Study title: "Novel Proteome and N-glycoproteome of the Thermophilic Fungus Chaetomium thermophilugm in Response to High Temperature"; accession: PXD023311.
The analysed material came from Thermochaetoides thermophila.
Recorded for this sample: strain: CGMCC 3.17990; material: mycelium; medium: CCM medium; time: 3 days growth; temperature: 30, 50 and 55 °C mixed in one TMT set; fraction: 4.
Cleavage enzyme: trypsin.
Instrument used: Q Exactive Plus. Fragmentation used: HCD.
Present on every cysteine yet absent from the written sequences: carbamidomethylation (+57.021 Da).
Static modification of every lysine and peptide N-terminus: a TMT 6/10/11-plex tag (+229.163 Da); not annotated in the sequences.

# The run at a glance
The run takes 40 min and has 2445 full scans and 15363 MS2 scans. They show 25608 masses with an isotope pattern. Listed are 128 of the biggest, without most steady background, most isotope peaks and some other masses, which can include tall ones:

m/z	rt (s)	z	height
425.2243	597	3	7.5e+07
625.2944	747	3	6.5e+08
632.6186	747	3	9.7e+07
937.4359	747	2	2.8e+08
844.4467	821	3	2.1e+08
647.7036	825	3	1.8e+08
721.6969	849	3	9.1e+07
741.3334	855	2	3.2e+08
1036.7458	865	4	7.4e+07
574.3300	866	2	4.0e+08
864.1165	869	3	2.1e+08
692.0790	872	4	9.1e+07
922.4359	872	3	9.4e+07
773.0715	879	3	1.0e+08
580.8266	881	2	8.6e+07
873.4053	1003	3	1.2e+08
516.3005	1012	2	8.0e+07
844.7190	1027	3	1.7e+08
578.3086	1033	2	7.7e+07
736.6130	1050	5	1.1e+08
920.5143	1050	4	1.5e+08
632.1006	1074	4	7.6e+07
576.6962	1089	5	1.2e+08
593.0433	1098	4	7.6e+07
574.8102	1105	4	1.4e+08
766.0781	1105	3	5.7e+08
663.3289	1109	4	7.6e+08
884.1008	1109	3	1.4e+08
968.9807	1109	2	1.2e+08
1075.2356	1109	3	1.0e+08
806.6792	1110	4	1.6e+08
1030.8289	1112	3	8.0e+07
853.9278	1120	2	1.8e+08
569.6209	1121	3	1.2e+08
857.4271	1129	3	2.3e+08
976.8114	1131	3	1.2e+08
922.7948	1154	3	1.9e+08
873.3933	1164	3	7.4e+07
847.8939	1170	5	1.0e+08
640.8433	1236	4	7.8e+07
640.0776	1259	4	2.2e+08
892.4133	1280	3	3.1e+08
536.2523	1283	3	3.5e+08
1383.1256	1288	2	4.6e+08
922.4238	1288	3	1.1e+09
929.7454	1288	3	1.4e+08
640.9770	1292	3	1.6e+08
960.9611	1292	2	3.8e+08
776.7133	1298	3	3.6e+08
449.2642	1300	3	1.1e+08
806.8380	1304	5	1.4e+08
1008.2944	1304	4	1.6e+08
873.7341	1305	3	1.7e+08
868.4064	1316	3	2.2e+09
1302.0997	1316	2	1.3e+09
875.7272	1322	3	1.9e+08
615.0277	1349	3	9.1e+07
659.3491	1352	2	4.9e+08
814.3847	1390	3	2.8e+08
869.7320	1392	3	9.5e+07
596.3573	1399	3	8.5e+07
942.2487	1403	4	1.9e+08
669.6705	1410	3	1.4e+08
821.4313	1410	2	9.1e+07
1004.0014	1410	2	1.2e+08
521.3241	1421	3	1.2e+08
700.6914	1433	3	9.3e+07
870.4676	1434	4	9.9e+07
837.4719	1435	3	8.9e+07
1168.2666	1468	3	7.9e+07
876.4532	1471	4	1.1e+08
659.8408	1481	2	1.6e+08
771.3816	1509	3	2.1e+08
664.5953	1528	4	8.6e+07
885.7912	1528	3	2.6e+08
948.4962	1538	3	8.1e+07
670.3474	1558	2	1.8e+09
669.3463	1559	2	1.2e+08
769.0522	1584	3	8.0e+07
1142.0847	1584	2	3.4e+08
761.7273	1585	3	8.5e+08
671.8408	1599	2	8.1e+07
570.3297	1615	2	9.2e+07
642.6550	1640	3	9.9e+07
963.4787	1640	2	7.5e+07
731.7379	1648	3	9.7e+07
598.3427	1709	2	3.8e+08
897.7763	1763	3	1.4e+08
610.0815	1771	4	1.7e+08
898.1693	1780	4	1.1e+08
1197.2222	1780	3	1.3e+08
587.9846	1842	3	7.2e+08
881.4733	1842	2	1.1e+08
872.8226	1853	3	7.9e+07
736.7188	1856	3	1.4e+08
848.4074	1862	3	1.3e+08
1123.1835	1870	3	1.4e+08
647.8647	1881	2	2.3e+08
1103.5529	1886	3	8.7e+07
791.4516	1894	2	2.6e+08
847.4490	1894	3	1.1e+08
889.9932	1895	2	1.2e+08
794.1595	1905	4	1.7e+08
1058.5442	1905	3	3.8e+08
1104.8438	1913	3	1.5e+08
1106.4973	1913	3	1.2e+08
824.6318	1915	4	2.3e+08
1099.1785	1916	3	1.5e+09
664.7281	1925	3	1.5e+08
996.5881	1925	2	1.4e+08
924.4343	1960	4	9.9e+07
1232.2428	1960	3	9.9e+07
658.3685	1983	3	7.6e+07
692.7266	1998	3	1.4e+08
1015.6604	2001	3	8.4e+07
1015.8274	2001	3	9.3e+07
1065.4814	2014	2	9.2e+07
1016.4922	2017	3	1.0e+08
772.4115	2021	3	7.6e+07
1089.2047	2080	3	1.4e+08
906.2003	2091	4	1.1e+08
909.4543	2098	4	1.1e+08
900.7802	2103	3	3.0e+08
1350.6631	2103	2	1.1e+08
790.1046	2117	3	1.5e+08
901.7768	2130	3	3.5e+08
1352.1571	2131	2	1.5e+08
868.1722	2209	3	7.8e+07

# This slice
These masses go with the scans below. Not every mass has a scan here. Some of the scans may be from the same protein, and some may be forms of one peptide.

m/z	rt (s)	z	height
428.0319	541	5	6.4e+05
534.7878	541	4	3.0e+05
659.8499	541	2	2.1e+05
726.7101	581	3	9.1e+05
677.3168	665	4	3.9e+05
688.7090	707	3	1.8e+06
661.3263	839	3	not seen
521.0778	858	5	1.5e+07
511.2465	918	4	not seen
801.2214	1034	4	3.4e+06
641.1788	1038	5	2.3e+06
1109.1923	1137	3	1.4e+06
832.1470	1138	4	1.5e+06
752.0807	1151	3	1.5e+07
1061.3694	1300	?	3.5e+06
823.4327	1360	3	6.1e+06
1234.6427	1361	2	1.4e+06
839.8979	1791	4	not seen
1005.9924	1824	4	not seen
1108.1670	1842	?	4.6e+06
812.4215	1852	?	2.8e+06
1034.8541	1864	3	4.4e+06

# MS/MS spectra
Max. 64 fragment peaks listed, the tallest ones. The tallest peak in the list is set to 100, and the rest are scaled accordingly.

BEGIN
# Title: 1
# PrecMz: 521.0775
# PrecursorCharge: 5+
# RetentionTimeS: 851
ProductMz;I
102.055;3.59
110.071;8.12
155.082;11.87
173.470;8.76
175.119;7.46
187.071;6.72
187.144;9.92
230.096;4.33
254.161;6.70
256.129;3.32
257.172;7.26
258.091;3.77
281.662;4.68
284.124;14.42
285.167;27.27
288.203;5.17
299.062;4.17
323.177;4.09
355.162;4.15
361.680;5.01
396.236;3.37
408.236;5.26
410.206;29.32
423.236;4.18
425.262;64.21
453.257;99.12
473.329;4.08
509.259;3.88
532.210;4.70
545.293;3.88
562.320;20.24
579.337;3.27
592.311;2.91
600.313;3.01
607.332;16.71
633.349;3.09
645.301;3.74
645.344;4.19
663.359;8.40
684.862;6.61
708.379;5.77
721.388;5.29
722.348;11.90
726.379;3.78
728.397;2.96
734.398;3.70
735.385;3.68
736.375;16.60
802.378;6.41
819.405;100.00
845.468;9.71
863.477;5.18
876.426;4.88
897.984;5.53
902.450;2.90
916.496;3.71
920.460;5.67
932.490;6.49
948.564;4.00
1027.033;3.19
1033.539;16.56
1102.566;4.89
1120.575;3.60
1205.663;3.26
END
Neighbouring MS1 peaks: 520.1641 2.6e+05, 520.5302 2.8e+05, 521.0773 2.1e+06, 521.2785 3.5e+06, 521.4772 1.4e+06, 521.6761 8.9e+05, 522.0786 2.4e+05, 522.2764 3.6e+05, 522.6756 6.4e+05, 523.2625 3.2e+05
Peak annotations:
mz,ion
1120.575,y7
1102.566,y7-H2O
600.313,y8-H2O(2+)
736.375,y11-NH3(2+)
102.055,imm E
Match: SIDEPEVIVGDPTEDDRQK via the M+1 peak
ID confidence: 60%
Close rivals: none

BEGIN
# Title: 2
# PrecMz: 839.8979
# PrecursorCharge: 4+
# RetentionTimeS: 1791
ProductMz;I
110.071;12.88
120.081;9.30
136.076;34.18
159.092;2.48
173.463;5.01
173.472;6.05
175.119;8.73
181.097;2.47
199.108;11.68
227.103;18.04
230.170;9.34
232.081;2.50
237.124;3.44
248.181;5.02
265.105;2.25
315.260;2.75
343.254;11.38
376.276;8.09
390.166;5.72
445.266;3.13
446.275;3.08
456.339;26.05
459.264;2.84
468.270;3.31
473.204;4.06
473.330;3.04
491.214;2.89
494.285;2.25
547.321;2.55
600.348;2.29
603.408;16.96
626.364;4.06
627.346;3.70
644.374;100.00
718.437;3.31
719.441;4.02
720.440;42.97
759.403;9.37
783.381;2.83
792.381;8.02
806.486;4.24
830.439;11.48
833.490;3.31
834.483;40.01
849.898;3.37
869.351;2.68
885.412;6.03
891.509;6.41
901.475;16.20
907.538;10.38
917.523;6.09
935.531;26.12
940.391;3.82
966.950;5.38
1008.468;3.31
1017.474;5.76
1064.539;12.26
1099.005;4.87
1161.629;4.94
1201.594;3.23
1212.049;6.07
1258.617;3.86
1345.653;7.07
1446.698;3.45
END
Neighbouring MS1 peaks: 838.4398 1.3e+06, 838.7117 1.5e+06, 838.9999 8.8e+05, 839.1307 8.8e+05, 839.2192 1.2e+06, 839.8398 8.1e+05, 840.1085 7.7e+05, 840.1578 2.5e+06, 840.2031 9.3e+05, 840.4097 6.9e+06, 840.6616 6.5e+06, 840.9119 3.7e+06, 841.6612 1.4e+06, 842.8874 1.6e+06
Peak annotations:
mz,ion
175.119,y1
446.275,y4
547.321,y5
644.374,y6
759.403,y7
830.439,y8
901.475,y9
1064.539,y10
1201.594,y11
1258.617,y12
1345.653,y13
1446.698,y14
792.381,y15(2+)
849.898,y16(2+)
885.412,y17(2+)
966.950,y18(2+)
1017.474,y19(2+)
1099.005,y20(2+)
1212.049,y22(2+)
343.254,b1
456.339,b2
603.408,b3
718.437,b4
626.364,y6-H2O
627.346,y6-NH3
783.381,y15-H2O(2+)
1008.468,y19-H2O(2+)
315.260,a1
181.097,internal TP-H2O
199.108,internal TP
227.103,internal PE
390.166,internal PEY
491.214,internal LFN[Deamidated]N[Deamidated]
110.071,imm H
120.081,imm F
136.076,imm Y
230.170,whole tag
Match: LLFN[Deamidated]N[Deamidated]TPEYTYADHTSGHYAADPTSALR
ID confidence: 60%
Close rivals: LLFN[Deamidated]NTPEYTYADHTSGHYAADPTSALR via the M+1 peak - 35%
The 1 Da shift has two readings: isotope or deamidation.

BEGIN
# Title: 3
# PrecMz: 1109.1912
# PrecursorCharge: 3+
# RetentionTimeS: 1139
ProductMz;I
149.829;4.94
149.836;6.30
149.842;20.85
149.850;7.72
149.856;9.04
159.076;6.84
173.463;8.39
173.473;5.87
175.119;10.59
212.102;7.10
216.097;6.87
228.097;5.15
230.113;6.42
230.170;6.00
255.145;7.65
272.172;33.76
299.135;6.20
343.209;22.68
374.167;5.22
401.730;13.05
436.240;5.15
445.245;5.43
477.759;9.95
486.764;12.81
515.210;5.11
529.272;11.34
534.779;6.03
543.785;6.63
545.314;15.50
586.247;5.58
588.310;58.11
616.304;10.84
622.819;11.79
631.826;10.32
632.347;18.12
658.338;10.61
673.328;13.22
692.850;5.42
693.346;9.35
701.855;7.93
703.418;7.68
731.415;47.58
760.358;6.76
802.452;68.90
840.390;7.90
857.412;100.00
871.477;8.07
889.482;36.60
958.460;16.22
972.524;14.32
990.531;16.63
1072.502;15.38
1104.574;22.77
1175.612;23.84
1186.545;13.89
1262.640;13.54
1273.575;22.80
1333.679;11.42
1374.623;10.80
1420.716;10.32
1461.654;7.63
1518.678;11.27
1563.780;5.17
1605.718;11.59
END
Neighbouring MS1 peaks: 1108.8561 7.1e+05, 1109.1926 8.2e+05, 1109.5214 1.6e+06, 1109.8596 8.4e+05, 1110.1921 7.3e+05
Peak annotations:
mz,ion
175.119,y1
272.172,y2
343.209,y3
529.272,y5
616.304,y6
673.328,y7
760.358,y8
857.412,y9
958.460,y10
1072.502,y11
1186.545,y12
1273.575,y13
1374.623,y14
1461.654,y15
1518.678,y16
1605.718,y17
545.314,b3
632.347,b4
731.415,b5
802.452,b6
889.482,b7
990.531,b8
1104.574,b9
1175.612,b10
1262.640,b11
1333.679,b12
1420.716,b13
255.145,y2-NH3
840.390,y9-NH3
871.477,b7-H2O
972.524,b8-H2O
703.418,a5
159.076,internal AS
212.102,internal ASA-H2O
216.097,internal TN
230.113,internal ASA
374.167,internal ASTN
515.210,internal PSGSGE
230.170,whole tag
Match: LSDSVASTNASASAASASGSTSNNTPSGSGEAPR
ID confidence: 99%
Close rivals: none

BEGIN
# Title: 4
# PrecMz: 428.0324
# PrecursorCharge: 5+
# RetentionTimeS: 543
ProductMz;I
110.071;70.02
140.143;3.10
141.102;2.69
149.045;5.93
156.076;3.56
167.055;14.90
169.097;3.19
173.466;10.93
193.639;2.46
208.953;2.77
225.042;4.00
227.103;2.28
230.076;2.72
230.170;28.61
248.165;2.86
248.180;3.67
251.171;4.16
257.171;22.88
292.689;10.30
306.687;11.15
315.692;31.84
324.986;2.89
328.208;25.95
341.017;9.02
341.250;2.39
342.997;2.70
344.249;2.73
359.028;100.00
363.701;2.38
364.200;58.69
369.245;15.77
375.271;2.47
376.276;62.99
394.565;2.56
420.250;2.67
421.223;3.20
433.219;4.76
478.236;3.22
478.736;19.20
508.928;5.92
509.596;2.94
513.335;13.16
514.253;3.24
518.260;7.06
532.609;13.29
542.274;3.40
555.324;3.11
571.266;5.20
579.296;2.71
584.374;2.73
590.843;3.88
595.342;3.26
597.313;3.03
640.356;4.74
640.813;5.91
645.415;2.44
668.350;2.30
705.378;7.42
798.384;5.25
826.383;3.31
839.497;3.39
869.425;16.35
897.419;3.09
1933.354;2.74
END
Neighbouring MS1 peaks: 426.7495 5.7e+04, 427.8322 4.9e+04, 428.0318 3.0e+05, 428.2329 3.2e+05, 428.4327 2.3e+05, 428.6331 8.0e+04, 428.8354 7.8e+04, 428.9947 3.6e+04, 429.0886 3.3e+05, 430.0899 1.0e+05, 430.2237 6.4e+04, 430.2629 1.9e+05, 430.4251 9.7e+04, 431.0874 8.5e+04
Peak annotations:
mz,ion
376.276,y1
513.335,y2
257.171,y2(2+)
584.374,y3
292.689,y3(2+)
839.497,y6
420.250,y6(2+)
555.324,y8(2+)
590.843,y9(2+)
705.378,y12(2+)
508.928,y13(3+)
193.639,b1(2+)
306.687,b3(2+)
364.200,b4(2+)
421.223,b6(2+)
478.736,b7(2+)
514.253,b8(2+)
433.219,b10(3+)
518.260,b13(3+)
668.350,y11-NH3(2+)
595.342,b3-NH3
640.813,b10-NH3(2+)
141.102,internal PA-CO
169.097,internal PA
227.103,internal PE
230.076,internal N[Deamidated]GG
110.071,imm H
230.170,whole tag
Match: RPEN[Deamidated]GGDANRPASAHK
ID confidence: 99%
Close rivals: none

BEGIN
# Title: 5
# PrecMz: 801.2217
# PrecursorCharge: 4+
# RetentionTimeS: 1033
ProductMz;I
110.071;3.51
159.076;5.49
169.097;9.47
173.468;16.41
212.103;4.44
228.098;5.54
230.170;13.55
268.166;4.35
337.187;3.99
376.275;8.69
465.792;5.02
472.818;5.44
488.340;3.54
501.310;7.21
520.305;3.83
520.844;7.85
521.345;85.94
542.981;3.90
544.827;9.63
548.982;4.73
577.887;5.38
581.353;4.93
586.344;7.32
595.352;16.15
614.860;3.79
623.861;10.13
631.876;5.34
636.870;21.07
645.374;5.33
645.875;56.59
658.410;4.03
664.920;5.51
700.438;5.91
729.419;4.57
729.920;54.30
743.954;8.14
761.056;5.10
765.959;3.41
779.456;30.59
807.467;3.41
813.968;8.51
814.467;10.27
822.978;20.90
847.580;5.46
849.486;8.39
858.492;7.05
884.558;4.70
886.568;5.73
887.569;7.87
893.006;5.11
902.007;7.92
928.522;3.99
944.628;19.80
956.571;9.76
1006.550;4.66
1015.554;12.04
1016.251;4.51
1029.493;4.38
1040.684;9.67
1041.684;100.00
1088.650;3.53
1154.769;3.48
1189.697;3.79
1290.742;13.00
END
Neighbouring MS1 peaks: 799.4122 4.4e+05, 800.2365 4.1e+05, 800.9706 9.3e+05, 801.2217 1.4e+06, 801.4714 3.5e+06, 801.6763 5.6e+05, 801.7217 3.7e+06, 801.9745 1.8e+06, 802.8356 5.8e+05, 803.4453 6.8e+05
Peak annotations:
mz,ion
376.275,y1
847.580,y3
944.628,y4
472.818,y4(2+)
1041.684,y5
521.345,y5(2+)
1154.769,y6
577.887,y6(2+)
664.920,y8(2+)
700.438,y9(2+)
743.954,y10(2+)
956.571,y15(2+)
465.792,b4(2+)
501.310,b5(2+)
1088.650,b6
544.827,b6(2+)
1189.697,b7
595.352,b7(2+)
1290.742,b8
645.875,b8(2+)
729.920,b10(2+)
779.456,b11(2+)
822.978,b12(2+)
858.492,b13(2+)
902.007,b14(2+)
586.344,b7-H2O(2+)
636.870,b8-H2O(2+)
813.968,b12-H2O(2+)
849.486,b13-H2O(2+)
893.006,b14-H2O(2+)
928.522,b15-H2O(2+)
1015.554,b17-H2O(2+)
159.076,internal AS
169.097,internal PA
212.103,internal PN
268.166,internal PAV
230.170,whole tag
814.467,b12-H2O(2+) 13C
Match: KQSQASTTPAVSASASSIPPNKK
ID confidence: 99%
Close rivals: none

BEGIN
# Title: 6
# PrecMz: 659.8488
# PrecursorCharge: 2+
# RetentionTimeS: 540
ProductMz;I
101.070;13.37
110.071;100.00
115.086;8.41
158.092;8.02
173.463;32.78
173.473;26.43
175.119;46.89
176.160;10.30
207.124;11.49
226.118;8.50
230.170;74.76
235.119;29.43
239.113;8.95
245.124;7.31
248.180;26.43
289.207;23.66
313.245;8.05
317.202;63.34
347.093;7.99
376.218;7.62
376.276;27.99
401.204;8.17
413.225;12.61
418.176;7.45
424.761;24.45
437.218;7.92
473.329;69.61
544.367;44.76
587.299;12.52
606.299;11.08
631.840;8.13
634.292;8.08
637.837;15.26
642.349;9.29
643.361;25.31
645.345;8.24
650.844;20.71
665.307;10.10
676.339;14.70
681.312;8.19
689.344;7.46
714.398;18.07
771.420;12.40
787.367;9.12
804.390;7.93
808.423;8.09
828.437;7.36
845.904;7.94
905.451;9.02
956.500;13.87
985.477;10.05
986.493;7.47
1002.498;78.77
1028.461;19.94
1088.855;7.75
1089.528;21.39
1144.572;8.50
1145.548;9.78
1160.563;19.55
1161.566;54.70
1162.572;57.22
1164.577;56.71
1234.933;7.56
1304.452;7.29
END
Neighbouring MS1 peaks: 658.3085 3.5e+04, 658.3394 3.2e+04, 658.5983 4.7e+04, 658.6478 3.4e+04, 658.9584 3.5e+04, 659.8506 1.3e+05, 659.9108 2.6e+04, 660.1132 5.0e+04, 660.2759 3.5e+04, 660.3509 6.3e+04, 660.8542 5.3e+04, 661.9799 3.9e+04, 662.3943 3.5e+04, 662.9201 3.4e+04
Peak annotations:
mz,ion
175.119,y1
676.339,y7
804.390,y8
905.451,y9
1002.498,y10
317.202,b1
643.361,b4
714.398,b5
771.420,b6
828.437,b7
956.500,b8
1144.572,b10
158.092,y1-NH3
245.124,y2-NH3
787.367,y8-NH3
985.477,y10-NH3
289.207,a1
650.844,parent-H2O(2+)
101.070,imm Q
230.170,whole tag
Match: SPTQAGGQTSR
ID confidence: 99%
Close rivals: none

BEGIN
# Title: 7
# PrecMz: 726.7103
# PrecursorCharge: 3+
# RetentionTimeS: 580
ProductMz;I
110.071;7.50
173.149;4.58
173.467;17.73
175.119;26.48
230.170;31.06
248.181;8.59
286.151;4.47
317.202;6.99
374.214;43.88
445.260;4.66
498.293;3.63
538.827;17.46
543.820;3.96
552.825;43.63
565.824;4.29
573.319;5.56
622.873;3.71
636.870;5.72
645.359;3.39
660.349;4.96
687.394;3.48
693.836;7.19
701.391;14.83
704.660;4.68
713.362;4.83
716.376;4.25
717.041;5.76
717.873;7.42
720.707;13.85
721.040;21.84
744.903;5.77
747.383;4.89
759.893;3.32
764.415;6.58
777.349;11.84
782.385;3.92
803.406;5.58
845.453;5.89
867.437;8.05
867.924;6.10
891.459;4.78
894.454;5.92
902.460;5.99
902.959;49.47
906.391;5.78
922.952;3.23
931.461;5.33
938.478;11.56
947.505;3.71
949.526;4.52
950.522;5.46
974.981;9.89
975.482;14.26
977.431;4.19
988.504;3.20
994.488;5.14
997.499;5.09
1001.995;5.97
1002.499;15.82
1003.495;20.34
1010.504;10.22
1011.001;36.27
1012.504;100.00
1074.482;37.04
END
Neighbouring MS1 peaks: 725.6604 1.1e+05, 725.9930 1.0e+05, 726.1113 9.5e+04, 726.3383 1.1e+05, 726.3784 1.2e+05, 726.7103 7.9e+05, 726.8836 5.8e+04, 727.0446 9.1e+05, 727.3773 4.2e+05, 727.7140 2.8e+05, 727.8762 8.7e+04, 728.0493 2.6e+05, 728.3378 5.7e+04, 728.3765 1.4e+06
Peak annotations:
mz,ion
175.119,y1
374.214,y3
777.349,y7
906.391,y8
977.431,y9
1074.482,y10
716.376,y11(2+)
759.893,y12(2+)
803.406,y13(2+)
867.437,y14(2+)
931.461,y15(2+)
317.202,b1
445.260,b2
573.319,b3
660.349,b4
747.383,b5
552.825,b6(2+)
636.870,b8(2+)
701.391,b9(2+)
744.903,b10(2+)
902.959,b13(2+)
938.478,b14(2+)
1002.499,b15(2+)
286.151,y2-NH3
922.952,y15-NH3(2+)
543.820,b6-H2O(2+)
720.707,parent-H2O(3+)
721.040,parent-NH3(3+)
230.170,whole tag
Match: SQQSSKPAESSNDAQR
ID confidence: 99%
Close rivals: none

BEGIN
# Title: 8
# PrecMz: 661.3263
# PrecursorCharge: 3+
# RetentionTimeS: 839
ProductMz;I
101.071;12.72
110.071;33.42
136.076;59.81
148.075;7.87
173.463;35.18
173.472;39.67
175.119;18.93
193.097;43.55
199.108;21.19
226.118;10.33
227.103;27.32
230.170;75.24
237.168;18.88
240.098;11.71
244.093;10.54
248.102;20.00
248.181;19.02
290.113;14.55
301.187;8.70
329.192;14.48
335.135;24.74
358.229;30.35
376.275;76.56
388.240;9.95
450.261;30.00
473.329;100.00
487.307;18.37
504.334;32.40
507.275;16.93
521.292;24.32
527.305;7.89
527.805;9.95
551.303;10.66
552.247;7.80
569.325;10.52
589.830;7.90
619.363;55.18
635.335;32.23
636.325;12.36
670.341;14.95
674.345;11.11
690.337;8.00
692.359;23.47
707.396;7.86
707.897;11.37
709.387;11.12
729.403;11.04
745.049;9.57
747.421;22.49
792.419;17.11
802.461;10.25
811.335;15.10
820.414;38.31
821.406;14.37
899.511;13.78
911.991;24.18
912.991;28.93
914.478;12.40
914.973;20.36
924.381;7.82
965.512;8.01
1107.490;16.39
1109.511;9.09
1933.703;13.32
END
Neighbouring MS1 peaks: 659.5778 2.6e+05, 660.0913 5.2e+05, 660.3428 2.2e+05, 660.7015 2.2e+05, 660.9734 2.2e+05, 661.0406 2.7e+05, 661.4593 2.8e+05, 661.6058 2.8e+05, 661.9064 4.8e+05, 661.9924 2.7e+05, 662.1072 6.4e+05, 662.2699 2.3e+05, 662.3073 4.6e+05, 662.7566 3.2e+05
Peak annotations:
mz,ion
376.275,y1
504.334,y2
619.363,y3
747.421,y4
358.229,b1
521.292,b2
635.335,b3
692.359,b4
820.414,b5
1107.490,b8
487.307,y2-NH3
729.403,y4-H2O
674.345,b4-H2O
792.419,a5
335.135,internal YNG
101.071,imm Q
136.076,imm Y
230.170,whole tag
Match: QYNGQN[Deamidated]GDQQDQK
ID confidence: 90%
Close rivals: none

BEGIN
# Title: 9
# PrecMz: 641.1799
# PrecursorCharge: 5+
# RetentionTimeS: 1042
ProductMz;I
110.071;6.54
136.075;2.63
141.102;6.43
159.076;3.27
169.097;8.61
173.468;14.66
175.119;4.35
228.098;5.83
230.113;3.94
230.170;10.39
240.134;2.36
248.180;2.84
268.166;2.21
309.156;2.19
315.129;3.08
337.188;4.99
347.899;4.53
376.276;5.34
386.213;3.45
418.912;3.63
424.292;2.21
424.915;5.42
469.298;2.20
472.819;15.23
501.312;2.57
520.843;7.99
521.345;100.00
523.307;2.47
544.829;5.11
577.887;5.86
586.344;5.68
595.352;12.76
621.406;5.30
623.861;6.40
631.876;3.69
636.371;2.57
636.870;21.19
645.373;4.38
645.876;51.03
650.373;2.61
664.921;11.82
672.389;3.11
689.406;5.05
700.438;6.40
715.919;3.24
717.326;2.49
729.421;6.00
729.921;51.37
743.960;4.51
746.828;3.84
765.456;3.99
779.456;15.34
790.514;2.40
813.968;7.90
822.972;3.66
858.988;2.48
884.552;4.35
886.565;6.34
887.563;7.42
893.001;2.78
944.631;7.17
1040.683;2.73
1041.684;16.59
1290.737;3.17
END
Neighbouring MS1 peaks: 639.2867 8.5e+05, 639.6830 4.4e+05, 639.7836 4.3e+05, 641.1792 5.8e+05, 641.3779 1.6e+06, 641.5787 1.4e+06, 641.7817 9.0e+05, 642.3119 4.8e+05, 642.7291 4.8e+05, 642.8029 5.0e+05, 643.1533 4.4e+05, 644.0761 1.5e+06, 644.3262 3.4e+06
The same neutral mass as scan 5, at another charge and at about the same time. The peaks in common include scan 5's y4, y4(2+), y5, y5(2+), y6(2+), y8(2+), y9(2+) and y10(2+).
Peak annotations:
mz,ion
376.276,y1
424.292,y3(2+)
944.631,y4
472.819,y4(2+)
1041.684,y5
521.345,y5(2+)
347.899,y5(3+)
577.887,y6(2+)
621.406,y7(2+)
664.921,y8(2+)
700.438,y9(2+)
743.960,y10(2+)
501.312,b5(2+)
544.829,b6(2+)
595.352,b7(2+)
1290.737,b8
645.876,b8(2+)
729.921,b10(2+)
779.456,b11(2+)
822.972,b12(2+)
586.344,b7-H2O(2+)
636.870,b8-H2O(2+)
813.968,b12-H2O(2+)
893.001,b14-H2O(2+)
141.102,internal PA-CO
159.076,internal AS
169.097,internal PA
230.113,internal ASA
268.166,internal PAV
309.156,internal PPN
230.170,whole tag
Match: KQSQASTTPAVSASASSIPPNKK
ID confidence: 99%
Close rivals: none

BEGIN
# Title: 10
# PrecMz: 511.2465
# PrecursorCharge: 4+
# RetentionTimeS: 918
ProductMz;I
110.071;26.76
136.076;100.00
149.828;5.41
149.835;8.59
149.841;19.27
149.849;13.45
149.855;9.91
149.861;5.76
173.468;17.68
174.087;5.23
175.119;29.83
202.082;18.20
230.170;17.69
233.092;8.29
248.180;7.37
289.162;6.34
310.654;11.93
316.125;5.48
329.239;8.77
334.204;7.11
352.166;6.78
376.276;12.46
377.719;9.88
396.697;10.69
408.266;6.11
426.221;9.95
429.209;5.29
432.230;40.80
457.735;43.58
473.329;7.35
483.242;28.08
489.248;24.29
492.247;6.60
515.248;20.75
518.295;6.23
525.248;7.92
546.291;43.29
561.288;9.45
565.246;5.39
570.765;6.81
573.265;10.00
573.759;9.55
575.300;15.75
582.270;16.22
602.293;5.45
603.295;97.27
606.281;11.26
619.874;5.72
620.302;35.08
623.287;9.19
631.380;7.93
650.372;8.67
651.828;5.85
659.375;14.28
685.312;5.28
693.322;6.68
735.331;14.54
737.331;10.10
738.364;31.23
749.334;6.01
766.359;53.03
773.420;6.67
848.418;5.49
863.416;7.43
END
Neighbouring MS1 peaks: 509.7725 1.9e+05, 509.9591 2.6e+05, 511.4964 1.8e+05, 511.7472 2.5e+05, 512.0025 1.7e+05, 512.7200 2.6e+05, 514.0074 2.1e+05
Peak annotations: none made
Match: no reliable match

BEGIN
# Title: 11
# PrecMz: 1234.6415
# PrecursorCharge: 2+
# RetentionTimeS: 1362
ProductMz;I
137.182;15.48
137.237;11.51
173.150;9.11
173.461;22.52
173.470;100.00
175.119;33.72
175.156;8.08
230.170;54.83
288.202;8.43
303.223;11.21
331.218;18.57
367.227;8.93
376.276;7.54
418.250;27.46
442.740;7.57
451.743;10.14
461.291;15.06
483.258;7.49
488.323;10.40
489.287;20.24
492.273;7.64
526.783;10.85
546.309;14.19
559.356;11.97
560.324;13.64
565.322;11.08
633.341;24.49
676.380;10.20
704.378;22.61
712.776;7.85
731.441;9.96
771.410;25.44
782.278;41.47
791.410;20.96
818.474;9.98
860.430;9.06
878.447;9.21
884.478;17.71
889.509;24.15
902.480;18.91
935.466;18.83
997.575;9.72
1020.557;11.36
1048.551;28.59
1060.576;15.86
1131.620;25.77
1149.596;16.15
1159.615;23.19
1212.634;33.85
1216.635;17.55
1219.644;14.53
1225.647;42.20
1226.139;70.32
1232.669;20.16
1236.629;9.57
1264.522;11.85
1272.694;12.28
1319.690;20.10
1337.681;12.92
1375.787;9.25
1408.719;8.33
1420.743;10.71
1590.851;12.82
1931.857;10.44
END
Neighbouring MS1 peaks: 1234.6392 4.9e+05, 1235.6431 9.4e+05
Peak annotations:
mz,ion
175.119,y1
288.202,y2
488.323,y4
559.356,y5
731.441,y7
818.474,y8
889.509,y9
1060.576,y11
1131.620,y12
1232.669,y13
1319.690,y14
1420.743,y15
1590.851,y17
331.218,b1
418.250,b2
489.287,b3
546.309,b4
633.341,b5
704.378,b6
791.410,b7
878.447,b8
935.466,b9
1048.551,b10
1149.596,b11
1236.629,b12
1337.681,b13
1408.719,b14
860.430,b8-H2O
303.223,a1
461.291,a3
676.380,a6
1020.557,a10
1225.647,parent-H2O(2+)
1226.139,parent-NH3(2+)
230.170,whole tag
Match: TSAGSASSGLTSTAGNASATAVTLR
ID confidence: 99%
Close rivals: none

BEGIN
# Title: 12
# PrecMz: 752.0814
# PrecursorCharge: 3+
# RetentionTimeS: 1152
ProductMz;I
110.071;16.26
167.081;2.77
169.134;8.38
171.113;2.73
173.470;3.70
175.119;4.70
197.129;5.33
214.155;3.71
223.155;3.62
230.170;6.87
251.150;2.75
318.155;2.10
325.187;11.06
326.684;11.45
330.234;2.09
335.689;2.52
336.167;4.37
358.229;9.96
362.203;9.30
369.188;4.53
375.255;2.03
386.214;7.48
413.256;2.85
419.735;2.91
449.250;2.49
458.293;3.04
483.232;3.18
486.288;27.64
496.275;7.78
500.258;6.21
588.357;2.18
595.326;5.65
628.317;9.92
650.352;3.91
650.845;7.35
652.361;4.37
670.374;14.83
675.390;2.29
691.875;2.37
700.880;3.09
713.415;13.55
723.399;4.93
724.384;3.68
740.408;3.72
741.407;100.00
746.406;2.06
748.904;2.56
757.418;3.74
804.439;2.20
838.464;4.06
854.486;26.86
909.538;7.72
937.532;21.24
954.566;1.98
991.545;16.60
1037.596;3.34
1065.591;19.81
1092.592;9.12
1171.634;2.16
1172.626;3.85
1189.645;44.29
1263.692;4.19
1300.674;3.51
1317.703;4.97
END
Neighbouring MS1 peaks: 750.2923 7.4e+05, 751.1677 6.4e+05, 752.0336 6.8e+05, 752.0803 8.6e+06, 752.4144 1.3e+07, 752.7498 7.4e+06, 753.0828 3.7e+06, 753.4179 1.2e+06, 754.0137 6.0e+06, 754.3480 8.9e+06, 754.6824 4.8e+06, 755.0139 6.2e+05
Peak annotations:
mz,ion
175.119,y1
386.214,y3
500.258,y4
628.317,y5
854.486,y7
991.545,y8
496.275,y8(2+)
1092.592,y9
1189.645,y10
595.326,y10(2+)
1317.703,y11
358.229,b1
486.288,b2
670.374,b4
741.407,b5
838.464,b6
937.532,b7
1065.591,b8
1263.692,b10
700.880,b11(2+)
757.418,b12(2+)
369.188,y3-NH3
483.232,y4-NH3
1171.634,y10-H2O
1172.626,y10-NH3
1300.674,y11-NH3
650.352,y11-H2O(2+)
650.845,y11-NH3(2+)
652.361,b4-H2O
723.399,b5-H2O
724.384,b5-NH3
691.875,b11-H2O(2+)
748.904,b12-NH3(2+)
330.234,a1
458.293,a2
713.415,a5
909.538,a7
1037.596,a8
746.406,parent-NH3(3+)
169.134,internal PV-CO
197.129,internal PV
223.155,internal HI-CO
251.150,internal HI
318.155,internal PTH-H2O
325.187,internal PVQ
336.167,internal PTH
449.250,internal PTHI
110.071,imm H
230.170,whole tag
Match: QQPSAPVQPTHILQNPNR
ID confidence: 99%
Close rivals: none

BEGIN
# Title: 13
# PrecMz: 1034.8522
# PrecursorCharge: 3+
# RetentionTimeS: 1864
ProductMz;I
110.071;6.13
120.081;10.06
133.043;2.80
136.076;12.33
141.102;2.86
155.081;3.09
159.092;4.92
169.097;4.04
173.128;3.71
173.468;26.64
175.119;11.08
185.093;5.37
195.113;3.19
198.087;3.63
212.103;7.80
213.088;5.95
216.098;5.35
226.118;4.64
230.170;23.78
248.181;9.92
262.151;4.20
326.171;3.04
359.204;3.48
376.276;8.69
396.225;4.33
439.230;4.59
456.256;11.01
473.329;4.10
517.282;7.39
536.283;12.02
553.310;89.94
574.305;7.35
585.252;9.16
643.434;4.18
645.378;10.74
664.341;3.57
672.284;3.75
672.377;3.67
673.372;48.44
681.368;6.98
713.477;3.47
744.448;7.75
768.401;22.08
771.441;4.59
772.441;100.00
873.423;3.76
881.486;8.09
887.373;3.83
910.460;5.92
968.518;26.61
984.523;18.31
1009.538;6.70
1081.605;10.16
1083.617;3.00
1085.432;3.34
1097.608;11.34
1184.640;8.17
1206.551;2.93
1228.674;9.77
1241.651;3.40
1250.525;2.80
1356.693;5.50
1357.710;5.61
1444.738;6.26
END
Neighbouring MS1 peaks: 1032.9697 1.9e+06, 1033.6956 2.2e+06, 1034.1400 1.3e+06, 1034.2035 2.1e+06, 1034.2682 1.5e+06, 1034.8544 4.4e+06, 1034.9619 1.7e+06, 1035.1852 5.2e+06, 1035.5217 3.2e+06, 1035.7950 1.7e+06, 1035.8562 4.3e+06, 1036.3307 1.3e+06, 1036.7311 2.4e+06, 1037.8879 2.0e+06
Peak annotations:
mz,ion
175.119,y1
262.151,y2
359.204,y3
456.256,y4
553.310,y5
681.368,y6
768.401,y7
881.486,y8
968.518,y9
1081.605,y10
1228.674,y11
1357.710,y12
1444.738,y13
517.282,b3
574.305,b4
673.372,b5
772.441,b6
984.523,b8
1097.608,b9
1184.640,b10
1241.651,b11
1356.693,b12
439.230,y4-NH3
536.283,y5-NH3
664.341,y6-NH3
645.378,a5
744.448,a6
185.093,internal PS
195.113,internal PP
198.087,internal SQ-H2O
213.088,internal PD
216.098,internal SQ
226.118,internal QP
326.171,internal PDL
585.252,internal PDLSGD
120.081,imm F
230.170,whole tag
Match: TGEGVVPDLSGDSSQSEFISISQPPPSR
ID confidence: 99%
Close rivals: none

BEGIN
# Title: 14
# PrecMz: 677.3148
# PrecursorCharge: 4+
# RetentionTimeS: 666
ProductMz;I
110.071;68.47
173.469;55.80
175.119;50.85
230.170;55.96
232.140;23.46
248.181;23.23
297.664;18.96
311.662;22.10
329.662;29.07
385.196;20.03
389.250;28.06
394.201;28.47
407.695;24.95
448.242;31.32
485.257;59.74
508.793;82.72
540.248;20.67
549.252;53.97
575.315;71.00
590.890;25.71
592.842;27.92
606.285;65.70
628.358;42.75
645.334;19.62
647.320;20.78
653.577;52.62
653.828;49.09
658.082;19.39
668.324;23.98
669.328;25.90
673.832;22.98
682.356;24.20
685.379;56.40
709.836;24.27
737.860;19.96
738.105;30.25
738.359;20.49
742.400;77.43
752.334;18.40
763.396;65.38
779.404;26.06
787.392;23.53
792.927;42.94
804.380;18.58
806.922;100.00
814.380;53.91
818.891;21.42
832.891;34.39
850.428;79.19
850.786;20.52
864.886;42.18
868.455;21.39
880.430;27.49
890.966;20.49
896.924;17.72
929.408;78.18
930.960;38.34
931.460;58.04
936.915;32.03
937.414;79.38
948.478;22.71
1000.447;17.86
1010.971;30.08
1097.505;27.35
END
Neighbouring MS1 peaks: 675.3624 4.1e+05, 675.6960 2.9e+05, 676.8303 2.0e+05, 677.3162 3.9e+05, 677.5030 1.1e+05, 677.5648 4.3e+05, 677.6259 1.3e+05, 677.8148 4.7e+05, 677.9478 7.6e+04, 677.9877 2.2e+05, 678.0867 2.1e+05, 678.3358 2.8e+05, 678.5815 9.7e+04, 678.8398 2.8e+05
Peak annotations:
mz,ion
175.119,y1
389.250,y3
575.315,y5
763.396,y7
850.428,y8
779.404,y15(2+)
880.430,y17(2+)
930.960,y18(2+)
1010.971,y19(2+)
549.252,b3
752.334,b11(2+)
864.886,b14(2+)
485.257,b3-CH4SO
110.071,imm H
230.170,whole tag
931.460,y18(2+) 13C
Match: M[Oxidation]GDHCTSDRPTPAGQSSTGEITR
ID confidence: 99%
Close rivals: none

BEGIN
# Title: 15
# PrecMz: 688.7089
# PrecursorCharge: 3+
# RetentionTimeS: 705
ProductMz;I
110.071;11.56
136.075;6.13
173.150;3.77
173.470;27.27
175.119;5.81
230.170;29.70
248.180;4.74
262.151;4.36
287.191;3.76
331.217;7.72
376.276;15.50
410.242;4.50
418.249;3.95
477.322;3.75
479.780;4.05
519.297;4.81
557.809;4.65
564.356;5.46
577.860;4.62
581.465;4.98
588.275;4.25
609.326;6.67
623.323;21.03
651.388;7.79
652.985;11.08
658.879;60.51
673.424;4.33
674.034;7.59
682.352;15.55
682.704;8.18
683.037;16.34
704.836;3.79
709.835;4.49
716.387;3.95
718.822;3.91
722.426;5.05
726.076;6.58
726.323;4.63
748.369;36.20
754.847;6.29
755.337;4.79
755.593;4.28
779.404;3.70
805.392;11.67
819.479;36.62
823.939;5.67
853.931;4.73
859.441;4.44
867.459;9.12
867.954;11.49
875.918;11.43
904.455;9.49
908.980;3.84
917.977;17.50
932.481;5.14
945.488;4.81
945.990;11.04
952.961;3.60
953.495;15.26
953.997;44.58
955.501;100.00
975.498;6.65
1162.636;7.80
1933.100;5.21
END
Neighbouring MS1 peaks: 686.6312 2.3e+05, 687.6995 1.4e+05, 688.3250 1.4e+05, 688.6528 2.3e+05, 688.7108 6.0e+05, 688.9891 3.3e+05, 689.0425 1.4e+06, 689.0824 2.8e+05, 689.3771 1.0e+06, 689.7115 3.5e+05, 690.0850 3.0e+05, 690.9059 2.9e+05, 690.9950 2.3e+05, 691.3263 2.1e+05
Peak annotations:
mz,ion
376.276,y1
477.322,y2
564.356,y3
651.388,y4
722.426,y5
819.479,y6
410.242,y6(2+)
658.879,y11(2+)
716.387,y12(2+)
823.939,y14(2+)
867.459,y15(2+)
331.217,b1
418.249,b2
519.297,b3
748.369,b5
805.392,b6
904.455,b7
975.498,b8
623.323,b10(2+)
479.780,y7-NH3(2+)
682.704,parent-H2O(3+)
683.037,parent-NH3(3+)
230.170,whole tag
867.954,y15(2+) 13C
Match: TSTNDGVANRPASSTK
ID confidence: 99%
Close rivals: none

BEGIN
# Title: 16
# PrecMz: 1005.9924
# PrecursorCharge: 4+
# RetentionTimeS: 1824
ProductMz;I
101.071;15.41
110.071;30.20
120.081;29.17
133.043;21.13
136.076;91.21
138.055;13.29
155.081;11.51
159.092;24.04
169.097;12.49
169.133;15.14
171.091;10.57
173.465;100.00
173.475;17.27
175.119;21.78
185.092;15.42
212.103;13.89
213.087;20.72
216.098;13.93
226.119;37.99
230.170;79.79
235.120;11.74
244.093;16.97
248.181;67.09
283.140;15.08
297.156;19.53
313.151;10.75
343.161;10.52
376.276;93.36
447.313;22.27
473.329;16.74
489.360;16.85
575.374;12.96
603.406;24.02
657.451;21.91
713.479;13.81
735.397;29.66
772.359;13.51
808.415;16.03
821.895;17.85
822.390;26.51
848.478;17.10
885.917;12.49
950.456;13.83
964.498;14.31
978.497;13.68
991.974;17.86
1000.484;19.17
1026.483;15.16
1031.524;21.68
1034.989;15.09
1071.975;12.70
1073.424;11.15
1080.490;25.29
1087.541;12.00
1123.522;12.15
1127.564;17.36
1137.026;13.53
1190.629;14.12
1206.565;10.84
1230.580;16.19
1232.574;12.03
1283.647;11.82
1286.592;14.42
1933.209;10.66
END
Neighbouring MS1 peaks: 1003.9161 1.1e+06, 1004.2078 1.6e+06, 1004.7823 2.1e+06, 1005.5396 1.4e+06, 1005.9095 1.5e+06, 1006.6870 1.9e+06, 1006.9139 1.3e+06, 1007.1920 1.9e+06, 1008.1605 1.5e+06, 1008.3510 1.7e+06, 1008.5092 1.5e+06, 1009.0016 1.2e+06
Peak annotations:
mz,ion
376.276,y1
447.313,y2
575.374,y3
735.397,y4
848.478,y5
1190.629,y9
1087.541,y27(3+)
1230.580,b9
772.359,b12(2+)
821.895,b13(2+)
885.917,b14(2+)
1000.484,b16(2+)
1080.490,b17(2+)
1137.026,b18(2+)
991.974,b16-NH3(2+)
1071.975,b17-NH3(2+)
343.161,internal LGGD
101.071,imm Q
110.071,imm H
120.081,imm F
133.043,imm C(cam)
230.170,whole tag
822.390,b13(2+) 13C
Match: AIADCGFEHPSEVQQTCIPQ[Deamidated]AM[Oxidation]LGGDIICQAK via the M+1 peak
ID confidence: 85%
Close rivals: none

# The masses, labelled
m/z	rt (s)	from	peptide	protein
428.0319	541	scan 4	RPEN[Deamidated]GGDANRPASAHK	mRNA decay factor PAT1 domain-containing protein (G0S7Q2)
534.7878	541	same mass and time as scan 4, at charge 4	RPEN[Deamidated]GGDANRPASAHK	mRNA decay factor PAT1 domain-containing protein (G0S7Q2)
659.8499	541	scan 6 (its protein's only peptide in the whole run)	SPTQAGGQTSR	Uncharacterized protein (G0S0P2) (rests on one peptide)
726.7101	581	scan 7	SQQSSKPAESSNDAQR	Putative ADP-ribosylation factor (G0S432)
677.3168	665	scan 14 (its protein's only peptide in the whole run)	M[Oxidation]GDHCTSDRPTPAGQSSTGEITR	Dienelactone hydrolase domain-containing protein (G0SDD7) (rests on one peptide)
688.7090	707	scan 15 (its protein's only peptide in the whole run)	TSTNDGVANRPASSTK	Putative ARF guanyl-nucleotide exchange factor (G0SB64) (rests on one peptide)
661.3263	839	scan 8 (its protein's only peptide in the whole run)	QYNGQN[Deamidated]GDQQDQK	Methyltransferase-like protein (G0SCT5) (rests on one peptide)
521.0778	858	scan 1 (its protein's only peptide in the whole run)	SIDEPEVIVGDPTEDDRQK via the M+1 peak (uncertain)	Putative ARF guanyl-nucleotide exchange factor (G0SB64), if the peptide is right (rests on one peptide)
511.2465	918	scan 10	unlabelled	-
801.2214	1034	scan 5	KQSQASTTPAVSASASSIPPNKK	mRNA decay factor PAT1 domain-containing protein (G0S7Q2)
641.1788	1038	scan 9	KQSQASTTPAVSASASSIPPNKK	mRNA decay factor PAT1 domain-containing protein (G0S7Q2)
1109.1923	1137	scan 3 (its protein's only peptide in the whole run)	LSDSVASTNASASAASASGSTSNNTPSGSGEAPR	mRNA cap guanine-N(7) methyltransferase (G0S8Z6) (rests on one peptide)
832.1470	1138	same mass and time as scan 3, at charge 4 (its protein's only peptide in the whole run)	LSDSVASTNASASAASASGSTSNNTPSGSGEAPR	mRNA cap guanine-N(7) methyltransferase (G0S8Z6) (rests on one peptide)
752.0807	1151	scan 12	QQPSAPVQPTHILQNPNR	mRNA decay factor PAT1 domain-containing protein (G0S7Q2)
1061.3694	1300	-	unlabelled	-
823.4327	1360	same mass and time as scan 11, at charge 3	TSAGSASSGLTSTAGNASATAVTLR	Putative TATA binding protein interacting protein (G0S784)
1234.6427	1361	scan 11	TSAGSASSGLTSTAGNASATAVTLR	Putative TATA binding protein interacting protein (G0S784)
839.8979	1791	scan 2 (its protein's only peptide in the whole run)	LLFN[Deamidated]N[Deamidated]TPEYTYADHTSGHYAADPTSALR (uncertain)	chitin synthase (G0S3N8) (rests on one peptide)
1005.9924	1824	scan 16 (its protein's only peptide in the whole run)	AIADCGFEHPSEVQQTCIPQ[Deamidated]AM[Oxidation]LGGDIICQAK via the M+1 peak	ATP-dependent RNA helicase SUB2 (G0S189) (rests on one peptide)
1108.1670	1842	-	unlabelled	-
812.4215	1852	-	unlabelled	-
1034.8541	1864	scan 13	TGEGVVPDLSGDSSQSEFISISQPPPSR	Putative TATA binding protein interacting protein (G0S784)

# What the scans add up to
- Scans 4, 5, 9 and 12: 3 peptides of mRNA decay factor PAT1 domain-containing protein (CTHT_0037140, G0S7Q2, Chaetomium thermophilum). These scans cover residues 166-188, 293-310 and 523-538 of its 847 residues.
- Scans 11 and 13: 2 peptides of Putative TATA binding protein interacting protein (CTHT_0027780, G0S784, Chaetomium thermophilum). These scans cover residues 456-483 and 586-610 of its 1353 residues.